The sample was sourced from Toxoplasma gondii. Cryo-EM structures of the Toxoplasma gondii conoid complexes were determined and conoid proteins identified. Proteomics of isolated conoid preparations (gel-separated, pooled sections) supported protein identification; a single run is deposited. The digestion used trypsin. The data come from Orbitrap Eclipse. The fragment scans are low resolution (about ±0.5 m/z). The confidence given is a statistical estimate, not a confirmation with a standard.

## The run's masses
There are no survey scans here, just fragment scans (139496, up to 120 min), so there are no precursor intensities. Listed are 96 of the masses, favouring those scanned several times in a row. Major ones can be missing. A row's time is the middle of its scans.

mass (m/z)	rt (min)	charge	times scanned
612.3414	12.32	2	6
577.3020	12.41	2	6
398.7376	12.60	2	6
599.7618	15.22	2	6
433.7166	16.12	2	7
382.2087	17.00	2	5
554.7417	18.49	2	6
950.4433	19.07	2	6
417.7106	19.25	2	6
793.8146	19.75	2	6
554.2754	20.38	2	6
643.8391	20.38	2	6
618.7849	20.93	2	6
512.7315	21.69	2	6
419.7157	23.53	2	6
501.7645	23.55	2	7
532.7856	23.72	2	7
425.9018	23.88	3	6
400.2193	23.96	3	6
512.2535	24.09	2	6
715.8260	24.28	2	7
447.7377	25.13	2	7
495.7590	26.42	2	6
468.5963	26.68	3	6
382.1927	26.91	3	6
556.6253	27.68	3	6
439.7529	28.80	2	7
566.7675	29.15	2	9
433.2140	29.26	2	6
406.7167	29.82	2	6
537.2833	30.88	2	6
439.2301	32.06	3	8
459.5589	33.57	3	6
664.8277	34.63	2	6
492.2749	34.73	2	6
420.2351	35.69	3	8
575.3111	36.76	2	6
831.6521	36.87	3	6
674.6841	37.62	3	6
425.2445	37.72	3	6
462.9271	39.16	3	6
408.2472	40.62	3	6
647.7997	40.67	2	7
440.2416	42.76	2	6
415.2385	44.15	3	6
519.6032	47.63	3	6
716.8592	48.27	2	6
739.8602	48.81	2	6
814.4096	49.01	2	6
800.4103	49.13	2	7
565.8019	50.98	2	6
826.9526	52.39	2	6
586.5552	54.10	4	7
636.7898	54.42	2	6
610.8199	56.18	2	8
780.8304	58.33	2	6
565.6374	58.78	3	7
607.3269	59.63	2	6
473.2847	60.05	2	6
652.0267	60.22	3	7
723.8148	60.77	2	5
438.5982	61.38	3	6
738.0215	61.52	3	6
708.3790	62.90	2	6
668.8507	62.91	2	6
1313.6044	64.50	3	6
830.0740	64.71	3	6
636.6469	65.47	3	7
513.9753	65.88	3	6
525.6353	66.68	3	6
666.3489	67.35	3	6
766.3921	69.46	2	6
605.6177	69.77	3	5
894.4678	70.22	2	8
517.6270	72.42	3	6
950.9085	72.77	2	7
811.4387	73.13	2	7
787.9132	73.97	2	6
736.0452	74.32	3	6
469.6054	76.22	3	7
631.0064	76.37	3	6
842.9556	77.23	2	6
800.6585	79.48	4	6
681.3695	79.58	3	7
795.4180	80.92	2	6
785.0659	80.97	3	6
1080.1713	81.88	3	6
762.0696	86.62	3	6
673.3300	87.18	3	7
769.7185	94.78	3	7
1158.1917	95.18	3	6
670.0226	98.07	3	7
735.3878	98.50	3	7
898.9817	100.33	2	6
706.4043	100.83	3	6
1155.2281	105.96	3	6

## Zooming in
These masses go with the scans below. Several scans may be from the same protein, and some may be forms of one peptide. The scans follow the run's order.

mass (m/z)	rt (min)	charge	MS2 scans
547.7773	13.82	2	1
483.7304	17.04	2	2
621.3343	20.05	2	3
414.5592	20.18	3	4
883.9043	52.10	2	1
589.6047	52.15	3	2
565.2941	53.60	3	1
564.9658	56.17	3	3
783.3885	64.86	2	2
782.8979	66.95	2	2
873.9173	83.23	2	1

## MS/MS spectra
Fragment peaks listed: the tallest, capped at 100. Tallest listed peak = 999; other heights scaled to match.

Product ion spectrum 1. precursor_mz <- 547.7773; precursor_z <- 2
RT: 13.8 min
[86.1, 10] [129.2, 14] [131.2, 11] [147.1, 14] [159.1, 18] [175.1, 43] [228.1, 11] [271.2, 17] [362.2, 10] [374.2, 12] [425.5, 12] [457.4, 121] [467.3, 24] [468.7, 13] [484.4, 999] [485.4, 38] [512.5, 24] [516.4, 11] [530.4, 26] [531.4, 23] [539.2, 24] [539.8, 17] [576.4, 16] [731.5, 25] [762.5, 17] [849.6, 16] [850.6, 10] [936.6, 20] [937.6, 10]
Candidate peptides: {"ASSSWDVSKK": "high, 90%"}
From: Transmembrane protein (TGME49_264600, A0A125YW62)
Fragment matches: y9++ = 512.5

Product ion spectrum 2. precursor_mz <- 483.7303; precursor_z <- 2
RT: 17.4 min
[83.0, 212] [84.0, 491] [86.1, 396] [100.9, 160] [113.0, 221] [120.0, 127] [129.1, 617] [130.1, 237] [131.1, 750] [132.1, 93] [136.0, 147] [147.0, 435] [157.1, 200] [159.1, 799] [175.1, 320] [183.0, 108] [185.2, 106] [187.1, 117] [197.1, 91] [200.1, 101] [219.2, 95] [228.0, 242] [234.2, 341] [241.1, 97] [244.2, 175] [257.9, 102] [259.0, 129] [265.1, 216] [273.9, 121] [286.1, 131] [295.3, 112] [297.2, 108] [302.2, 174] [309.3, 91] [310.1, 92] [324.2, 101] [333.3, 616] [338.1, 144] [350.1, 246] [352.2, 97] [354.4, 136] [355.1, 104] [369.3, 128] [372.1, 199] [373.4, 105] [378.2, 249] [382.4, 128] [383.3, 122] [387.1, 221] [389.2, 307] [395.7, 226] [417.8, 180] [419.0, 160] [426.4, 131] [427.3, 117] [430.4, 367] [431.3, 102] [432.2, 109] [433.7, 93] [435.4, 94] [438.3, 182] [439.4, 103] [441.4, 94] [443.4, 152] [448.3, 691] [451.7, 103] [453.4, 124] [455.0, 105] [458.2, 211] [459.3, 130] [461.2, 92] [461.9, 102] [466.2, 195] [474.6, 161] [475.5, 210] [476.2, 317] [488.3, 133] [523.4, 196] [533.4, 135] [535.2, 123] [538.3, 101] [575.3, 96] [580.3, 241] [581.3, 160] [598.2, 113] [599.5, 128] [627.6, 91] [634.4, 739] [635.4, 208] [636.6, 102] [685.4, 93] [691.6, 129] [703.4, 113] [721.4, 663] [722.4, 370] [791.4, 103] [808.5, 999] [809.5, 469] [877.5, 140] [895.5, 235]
Candidate peptides: {"ASSSWDVSK": "very high, 99%"}
From: Transmembrane protein (TGME49_264600, A0A125YW62)
Fragment matches: a2 = 131.1, y2 = 234.2, y3 = 333.3, y4 = 448.3, y5 = 634.4, y5 isotope = 635.4, y6 = 721.4, y6 isotope = 722.4, y7-NH3 = 791.4, y7 = 808.5, y7 isotope = 809.5, y8-H2O = 877.5, y8 = 895.5

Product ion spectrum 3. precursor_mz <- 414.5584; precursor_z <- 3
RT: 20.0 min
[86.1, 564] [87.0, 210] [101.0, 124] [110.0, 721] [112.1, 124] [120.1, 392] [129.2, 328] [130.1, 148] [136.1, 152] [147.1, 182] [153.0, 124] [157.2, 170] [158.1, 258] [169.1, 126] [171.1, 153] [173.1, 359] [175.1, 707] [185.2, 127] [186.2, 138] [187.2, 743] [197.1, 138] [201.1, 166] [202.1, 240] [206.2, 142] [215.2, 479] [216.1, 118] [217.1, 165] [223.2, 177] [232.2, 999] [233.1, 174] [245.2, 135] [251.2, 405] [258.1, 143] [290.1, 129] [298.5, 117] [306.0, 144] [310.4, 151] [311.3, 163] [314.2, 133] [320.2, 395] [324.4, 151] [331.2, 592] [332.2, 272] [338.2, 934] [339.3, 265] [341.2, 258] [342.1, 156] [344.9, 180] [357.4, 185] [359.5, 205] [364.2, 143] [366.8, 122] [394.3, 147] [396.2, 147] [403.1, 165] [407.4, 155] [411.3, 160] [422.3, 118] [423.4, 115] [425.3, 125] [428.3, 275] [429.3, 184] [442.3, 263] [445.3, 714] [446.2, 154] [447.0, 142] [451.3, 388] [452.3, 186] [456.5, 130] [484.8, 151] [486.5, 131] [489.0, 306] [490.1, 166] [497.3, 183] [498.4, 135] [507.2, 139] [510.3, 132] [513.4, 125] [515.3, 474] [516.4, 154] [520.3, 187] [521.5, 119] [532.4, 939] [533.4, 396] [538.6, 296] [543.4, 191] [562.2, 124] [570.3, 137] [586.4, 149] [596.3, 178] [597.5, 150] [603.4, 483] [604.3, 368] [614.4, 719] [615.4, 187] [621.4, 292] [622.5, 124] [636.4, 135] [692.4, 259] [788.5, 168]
Candidate peptides: {"SLHLSTASNVGR": "very high, 99%"}
From: Signal peptidase complex subunit 2 (TGRH88_073860, A0A7J6K512)
Fragment matches: L/I immonium = 86.1, H immonium = 110.0, y1-H2O = 157.2, y1-NH3 = 158.1, a2 = 173.1, y1 = 175.1, b2 = 201.1, y2 = 232.2, y3-NH3 = 314.2, b6++ = 320.2, y3 = 331.2, b3 = 338.2, y4-NH3 = 428.3, y4 = 445.3, y4 isotope = 446.2, b4 = 451.3, b9++ = 456.5, b5-H2O = 520.3, y5 = 532.4, y5 isotope = 533.4, y6 = 603.4

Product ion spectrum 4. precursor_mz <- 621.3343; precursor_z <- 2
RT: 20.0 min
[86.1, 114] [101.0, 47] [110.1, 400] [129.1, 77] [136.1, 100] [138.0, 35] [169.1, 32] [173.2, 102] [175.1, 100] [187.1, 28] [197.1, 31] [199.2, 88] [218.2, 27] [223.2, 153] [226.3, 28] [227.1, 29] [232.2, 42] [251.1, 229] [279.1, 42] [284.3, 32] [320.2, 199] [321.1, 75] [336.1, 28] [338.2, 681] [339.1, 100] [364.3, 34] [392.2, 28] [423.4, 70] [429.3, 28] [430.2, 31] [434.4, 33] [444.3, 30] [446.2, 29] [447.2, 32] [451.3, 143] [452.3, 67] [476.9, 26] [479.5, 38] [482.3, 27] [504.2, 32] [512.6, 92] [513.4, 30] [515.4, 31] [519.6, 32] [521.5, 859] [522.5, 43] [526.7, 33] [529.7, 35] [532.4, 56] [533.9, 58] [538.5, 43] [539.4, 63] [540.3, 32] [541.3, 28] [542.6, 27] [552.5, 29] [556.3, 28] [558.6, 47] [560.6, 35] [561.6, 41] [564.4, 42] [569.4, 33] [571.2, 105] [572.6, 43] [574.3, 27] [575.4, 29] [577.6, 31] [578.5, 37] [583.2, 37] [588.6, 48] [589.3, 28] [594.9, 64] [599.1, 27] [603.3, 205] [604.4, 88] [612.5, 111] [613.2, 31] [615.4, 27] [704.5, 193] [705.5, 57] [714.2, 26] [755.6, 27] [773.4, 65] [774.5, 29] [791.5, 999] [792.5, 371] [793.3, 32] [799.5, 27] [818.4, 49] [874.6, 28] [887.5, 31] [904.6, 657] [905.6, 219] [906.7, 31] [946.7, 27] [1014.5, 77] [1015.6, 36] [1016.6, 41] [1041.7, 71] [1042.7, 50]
The same neutral mass as scan 3, in a different charge state and at about the same time. Recurring here: scan 3's b3, b4, y1, y2, y5 and y6.
Candidate peptides: {"SLHLSTASNVGR": "very high, 99%"}
From: Signal peptidase complex subunit 2 (TGRH88_073860, A0A7J6K512)
Fragment matches: L/I immonium = 86.1, H immonium = 110.1, a2 = 173.2, y1 = 175.1, y2 = 232.2, b3-H2O = 320.2, b3 = 338.2, a4 = 423.4, b4 = 451.3, y10++ = 521.5, y5 = 532.4, b5 = 538.5, y6 = 603.3, y6 isotope = 604.4, precursor-H2O++ = 612.5, y7 = 704.5, y7 isotope = 705.5, y8-H2O = 773.4, y8 = 791.5, y8 isotope = 792.5, y9-NH3 = 887.5, y9 = 904.6, y9 isotope = 905.6

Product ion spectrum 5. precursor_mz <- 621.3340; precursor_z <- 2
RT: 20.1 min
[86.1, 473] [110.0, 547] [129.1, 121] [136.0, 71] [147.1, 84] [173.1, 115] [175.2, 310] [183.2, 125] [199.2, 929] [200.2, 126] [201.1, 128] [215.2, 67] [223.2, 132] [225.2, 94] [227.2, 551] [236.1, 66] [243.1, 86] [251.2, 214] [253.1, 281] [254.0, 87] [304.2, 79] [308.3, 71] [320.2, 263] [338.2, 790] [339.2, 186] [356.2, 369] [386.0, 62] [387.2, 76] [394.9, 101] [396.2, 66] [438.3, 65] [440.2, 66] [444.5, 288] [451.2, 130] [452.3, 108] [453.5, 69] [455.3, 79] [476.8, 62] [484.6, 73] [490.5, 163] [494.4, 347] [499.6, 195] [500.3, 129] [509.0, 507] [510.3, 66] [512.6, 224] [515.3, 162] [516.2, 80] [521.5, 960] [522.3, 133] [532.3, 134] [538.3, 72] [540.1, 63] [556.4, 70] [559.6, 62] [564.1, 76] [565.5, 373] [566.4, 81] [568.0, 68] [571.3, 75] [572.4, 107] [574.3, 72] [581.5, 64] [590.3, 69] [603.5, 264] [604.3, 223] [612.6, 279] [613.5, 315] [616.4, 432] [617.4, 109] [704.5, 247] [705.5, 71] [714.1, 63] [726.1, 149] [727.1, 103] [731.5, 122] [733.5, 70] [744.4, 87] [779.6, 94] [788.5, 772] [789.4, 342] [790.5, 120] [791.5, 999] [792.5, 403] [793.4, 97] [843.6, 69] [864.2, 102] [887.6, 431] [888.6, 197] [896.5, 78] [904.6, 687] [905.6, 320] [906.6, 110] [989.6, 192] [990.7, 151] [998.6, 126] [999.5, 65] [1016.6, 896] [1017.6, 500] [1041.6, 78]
Same neutral mass as scan 3, at another charge and at about the same time. Recurring here: scan 3's b2, b3, b4, y1, y5 and y6.
Candidate peptides: {"SLHLSTASNVGR": "very high, 99%"}
From: Signal peptidase complex subunit 2 (TGRH88_073860, A0A7J6K512)
Fragment matches: L/I immonium = 86.1, H immonium = 110.0, a2 = 173.1, y1 = 175.2, b2-H2O = 183.2, b2 = 201.1, y2-NH3 = 215.2, b3-H2O = 320.2, b3 = 338.2, b4 = 451.2, a5 = 510.3, y5-NH3 = 515.3, y10++ = 521.5, y5 = 532.3, b5 = 538.3, y6 = 603.5, precursor-H2O++ = 612.6, y7 = 704.5, y7 isotope = 705.5, b8-H2O = 779.6, y8 = 791.5, y8 isotope = 792.5, y9 = 904.6, y9 isotope = 905.6, y10 = 1041.6

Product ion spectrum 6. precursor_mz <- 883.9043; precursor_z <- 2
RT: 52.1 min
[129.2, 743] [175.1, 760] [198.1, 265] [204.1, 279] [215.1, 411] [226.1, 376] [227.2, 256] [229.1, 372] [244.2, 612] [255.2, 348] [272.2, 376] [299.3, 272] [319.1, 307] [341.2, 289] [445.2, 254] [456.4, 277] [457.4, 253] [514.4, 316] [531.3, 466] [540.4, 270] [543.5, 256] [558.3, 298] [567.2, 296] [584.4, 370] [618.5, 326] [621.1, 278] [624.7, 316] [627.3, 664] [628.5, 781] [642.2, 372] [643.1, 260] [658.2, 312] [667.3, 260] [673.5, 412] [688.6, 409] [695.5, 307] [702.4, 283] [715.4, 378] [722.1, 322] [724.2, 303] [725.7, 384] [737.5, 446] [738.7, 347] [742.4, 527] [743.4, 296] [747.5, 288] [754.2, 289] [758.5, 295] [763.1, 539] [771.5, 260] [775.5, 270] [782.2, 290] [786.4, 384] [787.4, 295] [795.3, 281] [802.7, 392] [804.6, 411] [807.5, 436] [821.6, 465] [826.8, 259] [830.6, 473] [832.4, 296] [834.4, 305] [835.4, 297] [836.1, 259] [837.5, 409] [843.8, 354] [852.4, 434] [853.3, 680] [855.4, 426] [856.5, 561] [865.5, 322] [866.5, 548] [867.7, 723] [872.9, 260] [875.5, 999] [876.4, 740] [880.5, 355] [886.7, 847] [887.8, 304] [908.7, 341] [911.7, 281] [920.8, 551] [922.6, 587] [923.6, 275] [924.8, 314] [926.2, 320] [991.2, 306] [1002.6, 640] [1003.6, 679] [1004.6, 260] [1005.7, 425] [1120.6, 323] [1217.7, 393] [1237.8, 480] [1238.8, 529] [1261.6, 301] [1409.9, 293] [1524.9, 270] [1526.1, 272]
Candidate peptides: {"DKDGDSFFIDSHIDR": "very high, 99%"}
From: Signal peptidase complex subunit 2 (TGRH88_073860, A0A7J6K512)
Fragment matches: y1 = 175.1, b2 = 244.2, b3-H2O = 341.2, b5 = 531.3, y4 = 540.4, y5 = 627.3, y6 = 742.4, y6 isotope = 743.4, y14++ = 826.8, y7 = 855.4, y8 = 1002.6

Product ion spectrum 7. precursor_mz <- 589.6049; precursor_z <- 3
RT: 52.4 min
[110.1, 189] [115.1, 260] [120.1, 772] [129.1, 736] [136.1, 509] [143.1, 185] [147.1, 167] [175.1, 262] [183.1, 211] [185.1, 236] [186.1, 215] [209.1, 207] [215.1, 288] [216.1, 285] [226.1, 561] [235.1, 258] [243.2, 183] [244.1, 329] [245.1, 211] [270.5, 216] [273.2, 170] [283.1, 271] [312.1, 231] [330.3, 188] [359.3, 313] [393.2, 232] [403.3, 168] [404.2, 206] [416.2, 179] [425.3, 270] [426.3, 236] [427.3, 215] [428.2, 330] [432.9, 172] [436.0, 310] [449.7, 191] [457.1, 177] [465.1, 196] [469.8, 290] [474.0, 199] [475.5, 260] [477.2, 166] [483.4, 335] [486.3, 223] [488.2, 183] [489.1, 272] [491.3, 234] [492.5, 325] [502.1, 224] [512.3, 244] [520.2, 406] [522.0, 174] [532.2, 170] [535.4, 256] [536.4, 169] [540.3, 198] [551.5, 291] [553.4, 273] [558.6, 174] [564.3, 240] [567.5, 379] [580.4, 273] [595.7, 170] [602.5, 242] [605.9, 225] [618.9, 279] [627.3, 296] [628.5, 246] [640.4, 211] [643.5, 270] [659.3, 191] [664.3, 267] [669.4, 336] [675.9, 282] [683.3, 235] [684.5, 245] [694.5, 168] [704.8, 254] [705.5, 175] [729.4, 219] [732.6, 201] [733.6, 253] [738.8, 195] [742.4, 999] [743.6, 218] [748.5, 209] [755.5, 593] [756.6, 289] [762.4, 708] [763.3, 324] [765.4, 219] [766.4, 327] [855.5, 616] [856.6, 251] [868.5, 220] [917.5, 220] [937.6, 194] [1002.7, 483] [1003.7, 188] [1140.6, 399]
The same neutral mass as scan 6, at another charge and at about the same time. Recurring here: that scan's b2, y1, y4, y5, y6, y7 and y8.
Candidate peptides: {"DKDGDSFFIDSHIDR": "very high, 99%"}
From: Signal peptidase complex subunit 2 (TGRH88_073860, A0A7J6K512)
Fragment matches: H immonium = 110.1, F immonium = 120.1, y1 = 175.1, b2-H2O = 226.1, b2 = 244.1, b3 = 359.3, y3 = 403.3, b4 = 416.2, y7++ = 428.2, b8++ = 457.1, y8++ = 502.1, y4 = 540.3, y10++ = 618.9, y5 = 627.3, y12++ = 704.8, y6 = 742.4, y6 isotope = 743.6, y13++ = 762.4, b7 = 765.4, y7 = 855.5, y7 isotope = 856.6, y8 = 1002.7, y8 isotope = 1003.7, b10 = 1140.6

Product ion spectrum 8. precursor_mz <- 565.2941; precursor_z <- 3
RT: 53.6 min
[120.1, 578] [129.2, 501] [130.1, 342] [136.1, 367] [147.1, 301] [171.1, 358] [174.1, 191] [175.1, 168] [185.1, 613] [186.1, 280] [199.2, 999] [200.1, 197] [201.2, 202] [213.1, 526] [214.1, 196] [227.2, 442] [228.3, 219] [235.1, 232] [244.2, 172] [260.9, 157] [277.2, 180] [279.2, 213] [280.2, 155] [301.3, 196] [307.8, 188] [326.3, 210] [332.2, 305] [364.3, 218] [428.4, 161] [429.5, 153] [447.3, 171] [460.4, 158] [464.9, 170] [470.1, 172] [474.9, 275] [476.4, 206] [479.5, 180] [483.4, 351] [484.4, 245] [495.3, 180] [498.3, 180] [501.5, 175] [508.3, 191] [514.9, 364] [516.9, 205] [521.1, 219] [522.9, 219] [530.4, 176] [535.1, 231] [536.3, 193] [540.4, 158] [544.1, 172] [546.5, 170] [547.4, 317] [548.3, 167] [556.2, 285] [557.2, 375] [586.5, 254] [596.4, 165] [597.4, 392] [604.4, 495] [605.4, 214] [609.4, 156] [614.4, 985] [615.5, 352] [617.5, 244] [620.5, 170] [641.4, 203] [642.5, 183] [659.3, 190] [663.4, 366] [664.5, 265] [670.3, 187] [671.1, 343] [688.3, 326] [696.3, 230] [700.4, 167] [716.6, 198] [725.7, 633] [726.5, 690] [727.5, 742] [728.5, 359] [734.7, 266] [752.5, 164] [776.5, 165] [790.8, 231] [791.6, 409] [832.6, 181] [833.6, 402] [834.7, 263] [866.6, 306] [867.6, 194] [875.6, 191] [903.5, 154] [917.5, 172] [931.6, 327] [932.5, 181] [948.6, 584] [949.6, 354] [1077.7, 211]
Candidate peptides: {"LLQDFEN[Deamidated]GLTDTAKK": "high, 95%"}
From: Signal peptidase complex subunit 2 (TGRH88_073860, A0A7J6K512)
Fragment matches: F immonium = 120.1, y1-H2O = 129.2, y1 = 147.1, a2 = 199.2, b2 = 227.2, y4 = 447.3, y9++ = 474.9, b5 = 617.5, y6 = 663.4, y13++ = 734.7, y7 = 776.5, y8 = 833.6, y8 isotope = 834.7, y9 = 948.6, y9 isotope = 949.6, y10 = 1077.7

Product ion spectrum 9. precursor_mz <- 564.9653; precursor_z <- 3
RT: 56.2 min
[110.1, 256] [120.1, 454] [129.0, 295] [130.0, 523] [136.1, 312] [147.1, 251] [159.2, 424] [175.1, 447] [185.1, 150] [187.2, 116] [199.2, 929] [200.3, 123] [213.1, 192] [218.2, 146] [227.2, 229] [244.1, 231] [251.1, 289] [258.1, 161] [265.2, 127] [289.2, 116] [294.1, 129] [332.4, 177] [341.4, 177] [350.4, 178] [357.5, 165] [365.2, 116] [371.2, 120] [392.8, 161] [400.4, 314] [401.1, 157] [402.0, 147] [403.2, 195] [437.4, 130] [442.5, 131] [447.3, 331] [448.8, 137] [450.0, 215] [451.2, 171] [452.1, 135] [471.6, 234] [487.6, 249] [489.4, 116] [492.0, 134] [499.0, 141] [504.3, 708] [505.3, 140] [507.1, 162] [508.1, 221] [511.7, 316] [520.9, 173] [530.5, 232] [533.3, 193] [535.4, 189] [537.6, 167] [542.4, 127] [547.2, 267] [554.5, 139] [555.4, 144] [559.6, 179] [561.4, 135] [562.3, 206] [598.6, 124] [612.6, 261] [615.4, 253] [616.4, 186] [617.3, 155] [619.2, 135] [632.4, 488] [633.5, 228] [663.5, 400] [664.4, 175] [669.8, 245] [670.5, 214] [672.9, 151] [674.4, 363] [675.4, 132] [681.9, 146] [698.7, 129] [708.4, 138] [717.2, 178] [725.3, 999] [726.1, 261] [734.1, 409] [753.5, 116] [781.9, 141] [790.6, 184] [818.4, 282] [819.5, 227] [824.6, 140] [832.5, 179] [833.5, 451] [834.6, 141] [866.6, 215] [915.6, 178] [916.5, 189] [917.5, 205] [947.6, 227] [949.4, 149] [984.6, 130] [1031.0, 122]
Compared with scan 8, the neutral mass is about 0.99 Da lighter. The peaks in common include that scan's b2, y1, y4, y6 and y8.
Candidate peptides: {"LLQDFENGLTDTAKK": "very high, 99%"}
From: Signal peptidase complex subunit 2 (TGRH88_073860, A0A7J6K512)
Fragment matches: F immonium = 120.1, y1 = 147.1, a2 = 199.2, b2 = 227.2, y4 = 447.3, y5 = 562.3, y11++ = 612.6, y6 = 663.5, y6 isotope = 664.4, y12++ = 669.8, b12++ = 674.4, y13++ = 734.1, y14++ = 790.6, y8 = 833.5, y8 isotope = 834.6, b8 = 917.5, y9 = 947.6

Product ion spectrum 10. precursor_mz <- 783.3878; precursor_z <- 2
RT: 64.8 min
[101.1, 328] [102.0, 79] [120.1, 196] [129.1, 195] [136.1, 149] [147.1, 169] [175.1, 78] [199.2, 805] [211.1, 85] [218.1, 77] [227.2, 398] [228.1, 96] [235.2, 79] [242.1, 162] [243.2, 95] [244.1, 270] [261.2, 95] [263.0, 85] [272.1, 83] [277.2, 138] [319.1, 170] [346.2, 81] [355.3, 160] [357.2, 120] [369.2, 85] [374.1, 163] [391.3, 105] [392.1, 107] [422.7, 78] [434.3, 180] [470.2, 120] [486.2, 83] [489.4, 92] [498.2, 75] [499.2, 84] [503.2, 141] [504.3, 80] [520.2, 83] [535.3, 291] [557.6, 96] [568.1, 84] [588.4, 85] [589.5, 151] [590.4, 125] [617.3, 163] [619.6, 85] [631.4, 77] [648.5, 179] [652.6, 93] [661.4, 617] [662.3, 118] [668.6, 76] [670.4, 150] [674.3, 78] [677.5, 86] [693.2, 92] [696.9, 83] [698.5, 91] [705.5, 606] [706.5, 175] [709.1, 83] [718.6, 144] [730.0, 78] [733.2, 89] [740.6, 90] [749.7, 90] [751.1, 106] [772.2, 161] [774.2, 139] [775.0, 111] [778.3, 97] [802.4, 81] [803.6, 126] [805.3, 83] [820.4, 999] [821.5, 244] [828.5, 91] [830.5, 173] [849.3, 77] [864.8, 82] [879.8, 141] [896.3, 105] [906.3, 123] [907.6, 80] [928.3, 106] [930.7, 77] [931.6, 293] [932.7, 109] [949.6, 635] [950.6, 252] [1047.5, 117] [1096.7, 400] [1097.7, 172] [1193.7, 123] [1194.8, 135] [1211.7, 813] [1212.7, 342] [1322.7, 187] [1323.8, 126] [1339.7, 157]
Compared with scan 8, this peptide measures about 128.10 Da lighter. The peaks in common include that scan's b2, b5 and y1. Shifted by that mass: scan 8's y6 to 535.3 (y5 here), y7 to 648.5 (y6 here), y8 to 705.5 (y7 here), y9 to 820.4 (y8 here), y10 to 949.6 (y9 here).
Candidate peptides: {"LLQDFEN[Deamidated]GLTDTAK": "very high, 98%"}
From: Signal peptidase complex subunit 2 (TGRH88_073860, A0A7J6K512)
Fragment matches: F immonium = 120.1, y1 = 147.1, a2 = 199.2, y2 = 218.1, b2 = 227.2, b3 = 355.3, y4 = 434.3, y5 = 535.3, a5 = 589.5, b5 = 617.3, y6-NH3 = 631.4, y6 = 648.5, y12-H2O++ = 661.4, y12++ = 670.4, y7 = 705.5, y7 isotope = 706.5, y8 = 820.4, y8 isotope = 821.5, y9 = 949.6, y9 isotope = 950.6, y10 = 1096.7, y10 isotope = 1097.7, y11 = 1211.7, y11 isotope = 1212.7, y12 = 1339.7

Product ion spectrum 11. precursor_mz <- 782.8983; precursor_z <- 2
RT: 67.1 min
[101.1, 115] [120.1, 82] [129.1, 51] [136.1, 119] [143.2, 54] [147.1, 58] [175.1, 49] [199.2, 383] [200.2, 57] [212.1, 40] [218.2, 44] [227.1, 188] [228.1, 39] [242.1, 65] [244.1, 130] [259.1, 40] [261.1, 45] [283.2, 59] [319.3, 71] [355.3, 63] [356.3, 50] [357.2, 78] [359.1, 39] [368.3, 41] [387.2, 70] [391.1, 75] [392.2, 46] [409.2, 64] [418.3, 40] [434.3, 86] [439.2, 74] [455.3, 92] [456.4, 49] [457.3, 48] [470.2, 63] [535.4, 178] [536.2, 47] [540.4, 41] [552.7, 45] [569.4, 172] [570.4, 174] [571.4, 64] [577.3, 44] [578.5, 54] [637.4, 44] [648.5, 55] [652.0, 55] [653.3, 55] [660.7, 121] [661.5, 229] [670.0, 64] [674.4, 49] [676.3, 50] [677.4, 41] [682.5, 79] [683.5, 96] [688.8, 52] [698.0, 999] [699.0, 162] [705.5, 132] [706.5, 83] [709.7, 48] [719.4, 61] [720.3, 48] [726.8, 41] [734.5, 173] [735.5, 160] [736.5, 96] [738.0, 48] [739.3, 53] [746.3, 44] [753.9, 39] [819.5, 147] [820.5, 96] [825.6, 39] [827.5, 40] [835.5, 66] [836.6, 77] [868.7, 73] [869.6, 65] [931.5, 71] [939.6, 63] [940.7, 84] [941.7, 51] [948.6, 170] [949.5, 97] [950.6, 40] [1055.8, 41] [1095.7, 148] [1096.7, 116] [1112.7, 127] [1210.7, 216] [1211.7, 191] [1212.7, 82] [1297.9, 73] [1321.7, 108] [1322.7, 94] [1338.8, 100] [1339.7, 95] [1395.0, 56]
Compared with scan 10, this peptide measures about 0.98 Da lighter. The peaks in common include scan 10's b3, y1, y2, y4, y5, y6, y7 and y12++.
Candidate peptides: {"LLQDFENGLTDTAK": "very high, 99%"}
From: Signal peptidase complex subunit 2 (TGRH88_073860, A0A7J6K512)
Fragment matches: F immonium = 120.1, y1-H2O = 129.1, y1 = 147.1, a2 = 199.2, y2 = 218.2, y3 = 319.3, b3 = 355.3, y4 = 434.3, y5 = 535.4, y5 isotope = 536.2, y6 = 648.5, y12++ = 670.0, y7 = 705.5, y8 = 819.5, y8 isotope = 820.5, y9-NH3 = 931.5, y9 = 948.6, y9 isotope = 949.5, y10 = 1095.7, y10 isotope = 1096.7, y11 = 1210.7, y11 isotope = 1211.7, y12-NH3 = 1321.7, y12-NH3 isotope = 1322.7, y12 = 1338.8, y12 isotope = 1339.7

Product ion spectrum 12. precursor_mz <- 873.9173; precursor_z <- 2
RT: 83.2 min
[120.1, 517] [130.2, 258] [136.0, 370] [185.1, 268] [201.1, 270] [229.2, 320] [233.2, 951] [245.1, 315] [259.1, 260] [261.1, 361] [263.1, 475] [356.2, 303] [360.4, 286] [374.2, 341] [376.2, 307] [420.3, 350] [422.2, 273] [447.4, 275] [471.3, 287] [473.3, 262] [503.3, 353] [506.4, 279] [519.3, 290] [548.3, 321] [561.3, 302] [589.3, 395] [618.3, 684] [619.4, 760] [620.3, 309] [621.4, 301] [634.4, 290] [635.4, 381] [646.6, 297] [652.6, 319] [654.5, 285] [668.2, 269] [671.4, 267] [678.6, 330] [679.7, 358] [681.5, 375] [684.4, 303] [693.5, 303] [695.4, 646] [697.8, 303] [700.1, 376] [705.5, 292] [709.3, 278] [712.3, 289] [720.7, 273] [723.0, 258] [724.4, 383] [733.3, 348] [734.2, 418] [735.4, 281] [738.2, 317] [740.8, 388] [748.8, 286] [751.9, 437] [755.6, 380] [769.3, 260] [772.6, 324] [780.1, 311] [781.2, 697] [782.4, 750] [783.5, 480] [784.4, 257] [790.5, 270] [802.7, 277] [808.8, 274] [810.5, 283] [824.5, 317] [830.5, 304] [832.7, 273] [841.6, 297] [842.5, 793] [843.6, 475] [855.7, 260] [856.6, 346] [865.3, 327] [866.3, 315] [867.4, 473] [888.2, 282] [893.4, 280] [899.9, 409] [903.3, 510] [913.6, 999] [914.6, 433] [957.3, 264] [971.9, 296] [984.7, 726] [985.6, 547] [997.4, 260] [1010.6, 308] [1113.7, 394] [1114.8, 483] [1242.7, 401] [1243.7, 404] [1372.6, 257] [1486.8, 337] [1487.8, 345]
Candidate peptides: {"LFDEEEAAFFQSSVK": "very high, 99%"}
From: Transmembrane protein (TGME49_264600, A0A125YW62)
Fragment matches: F immonium = 120.1, y1-NH3 = 130.2, a2 = 233.2, b2 = 261.1, b3 = 376.2, y4 = 420.3, y5 = 548.3, b5 = 634.4, y6 = 695.4, y7 = 842.5, y7 isotope = 843.6, precursor-H2O++ = 865.3, y8 = 913.6, y8 isotope = 914.6, y9 = 984.7, y9 isotope = 985.6, y10 = 1113.7, y11 = 1242.7, y13 = 1486.8, y13 isotope = 1487.8

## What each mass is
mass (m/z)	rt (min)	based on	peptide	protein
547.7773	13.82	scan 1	ASSSWDVSKK	Transmembrane protein (A0A125YW62)
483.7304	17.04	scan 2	ASSSWDVSK	Transmembrane protein (A0A125YW62)
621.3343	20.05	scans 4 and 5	SLHLSTASNVGR	Signal peptidase complex subunit 2 (A0A7J6K512)
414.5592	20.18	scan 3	SLHLSTASNVGR	Signal peptidase complex subunit 2 (A0A7J6K512)
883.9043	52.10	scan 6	DKDGDSFFIDSHIDR	Signal peptidase complex subunit 2 (A0A7J6K512)
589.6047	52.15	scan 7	DKDGDSFFIDSHIDR	Signal peptidase complex subunit 2 (A0A7J6K512)
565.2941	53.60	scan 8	LLQDFEN[Deamidated]GLTDTAKK	Signal peptidase complex subunit 2 (A0A7J6K512)
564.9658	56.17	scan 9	LLQDFENGLTDTAKK	Signal peptidase complex subunit 2 (A0A7J6K512)
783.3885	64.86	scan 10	LLQDFEN[Deamidated]GLTDTAK	Signal peptidase complex subunit 2 (A0A7J6K512)
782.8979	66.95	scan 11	LLQDFENGLTDTAK	Signal peptidase complex subunit 2 (A0A7J6K512)
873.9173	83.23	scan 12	LFDEEEAAFFQSSVK	Transmembrane protein (A0A125YW62)

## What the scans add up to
- Scans 1, 2 and 12: 3 peptides of Transmembrane protein (TGME49_264600, A0A125YW62). These scans cover residues 33-42 and 47-61 of its 217 residues.
- Scans 3, 4, 5, 6, 7, 8, 9, 10 and 11: 4 peptides of Signal peptidase complex subunit 2 (TGRH88_073860, A0A7J6K512). These scans cover residues 216-230, 243-254 and 274-288 of its 298 residues.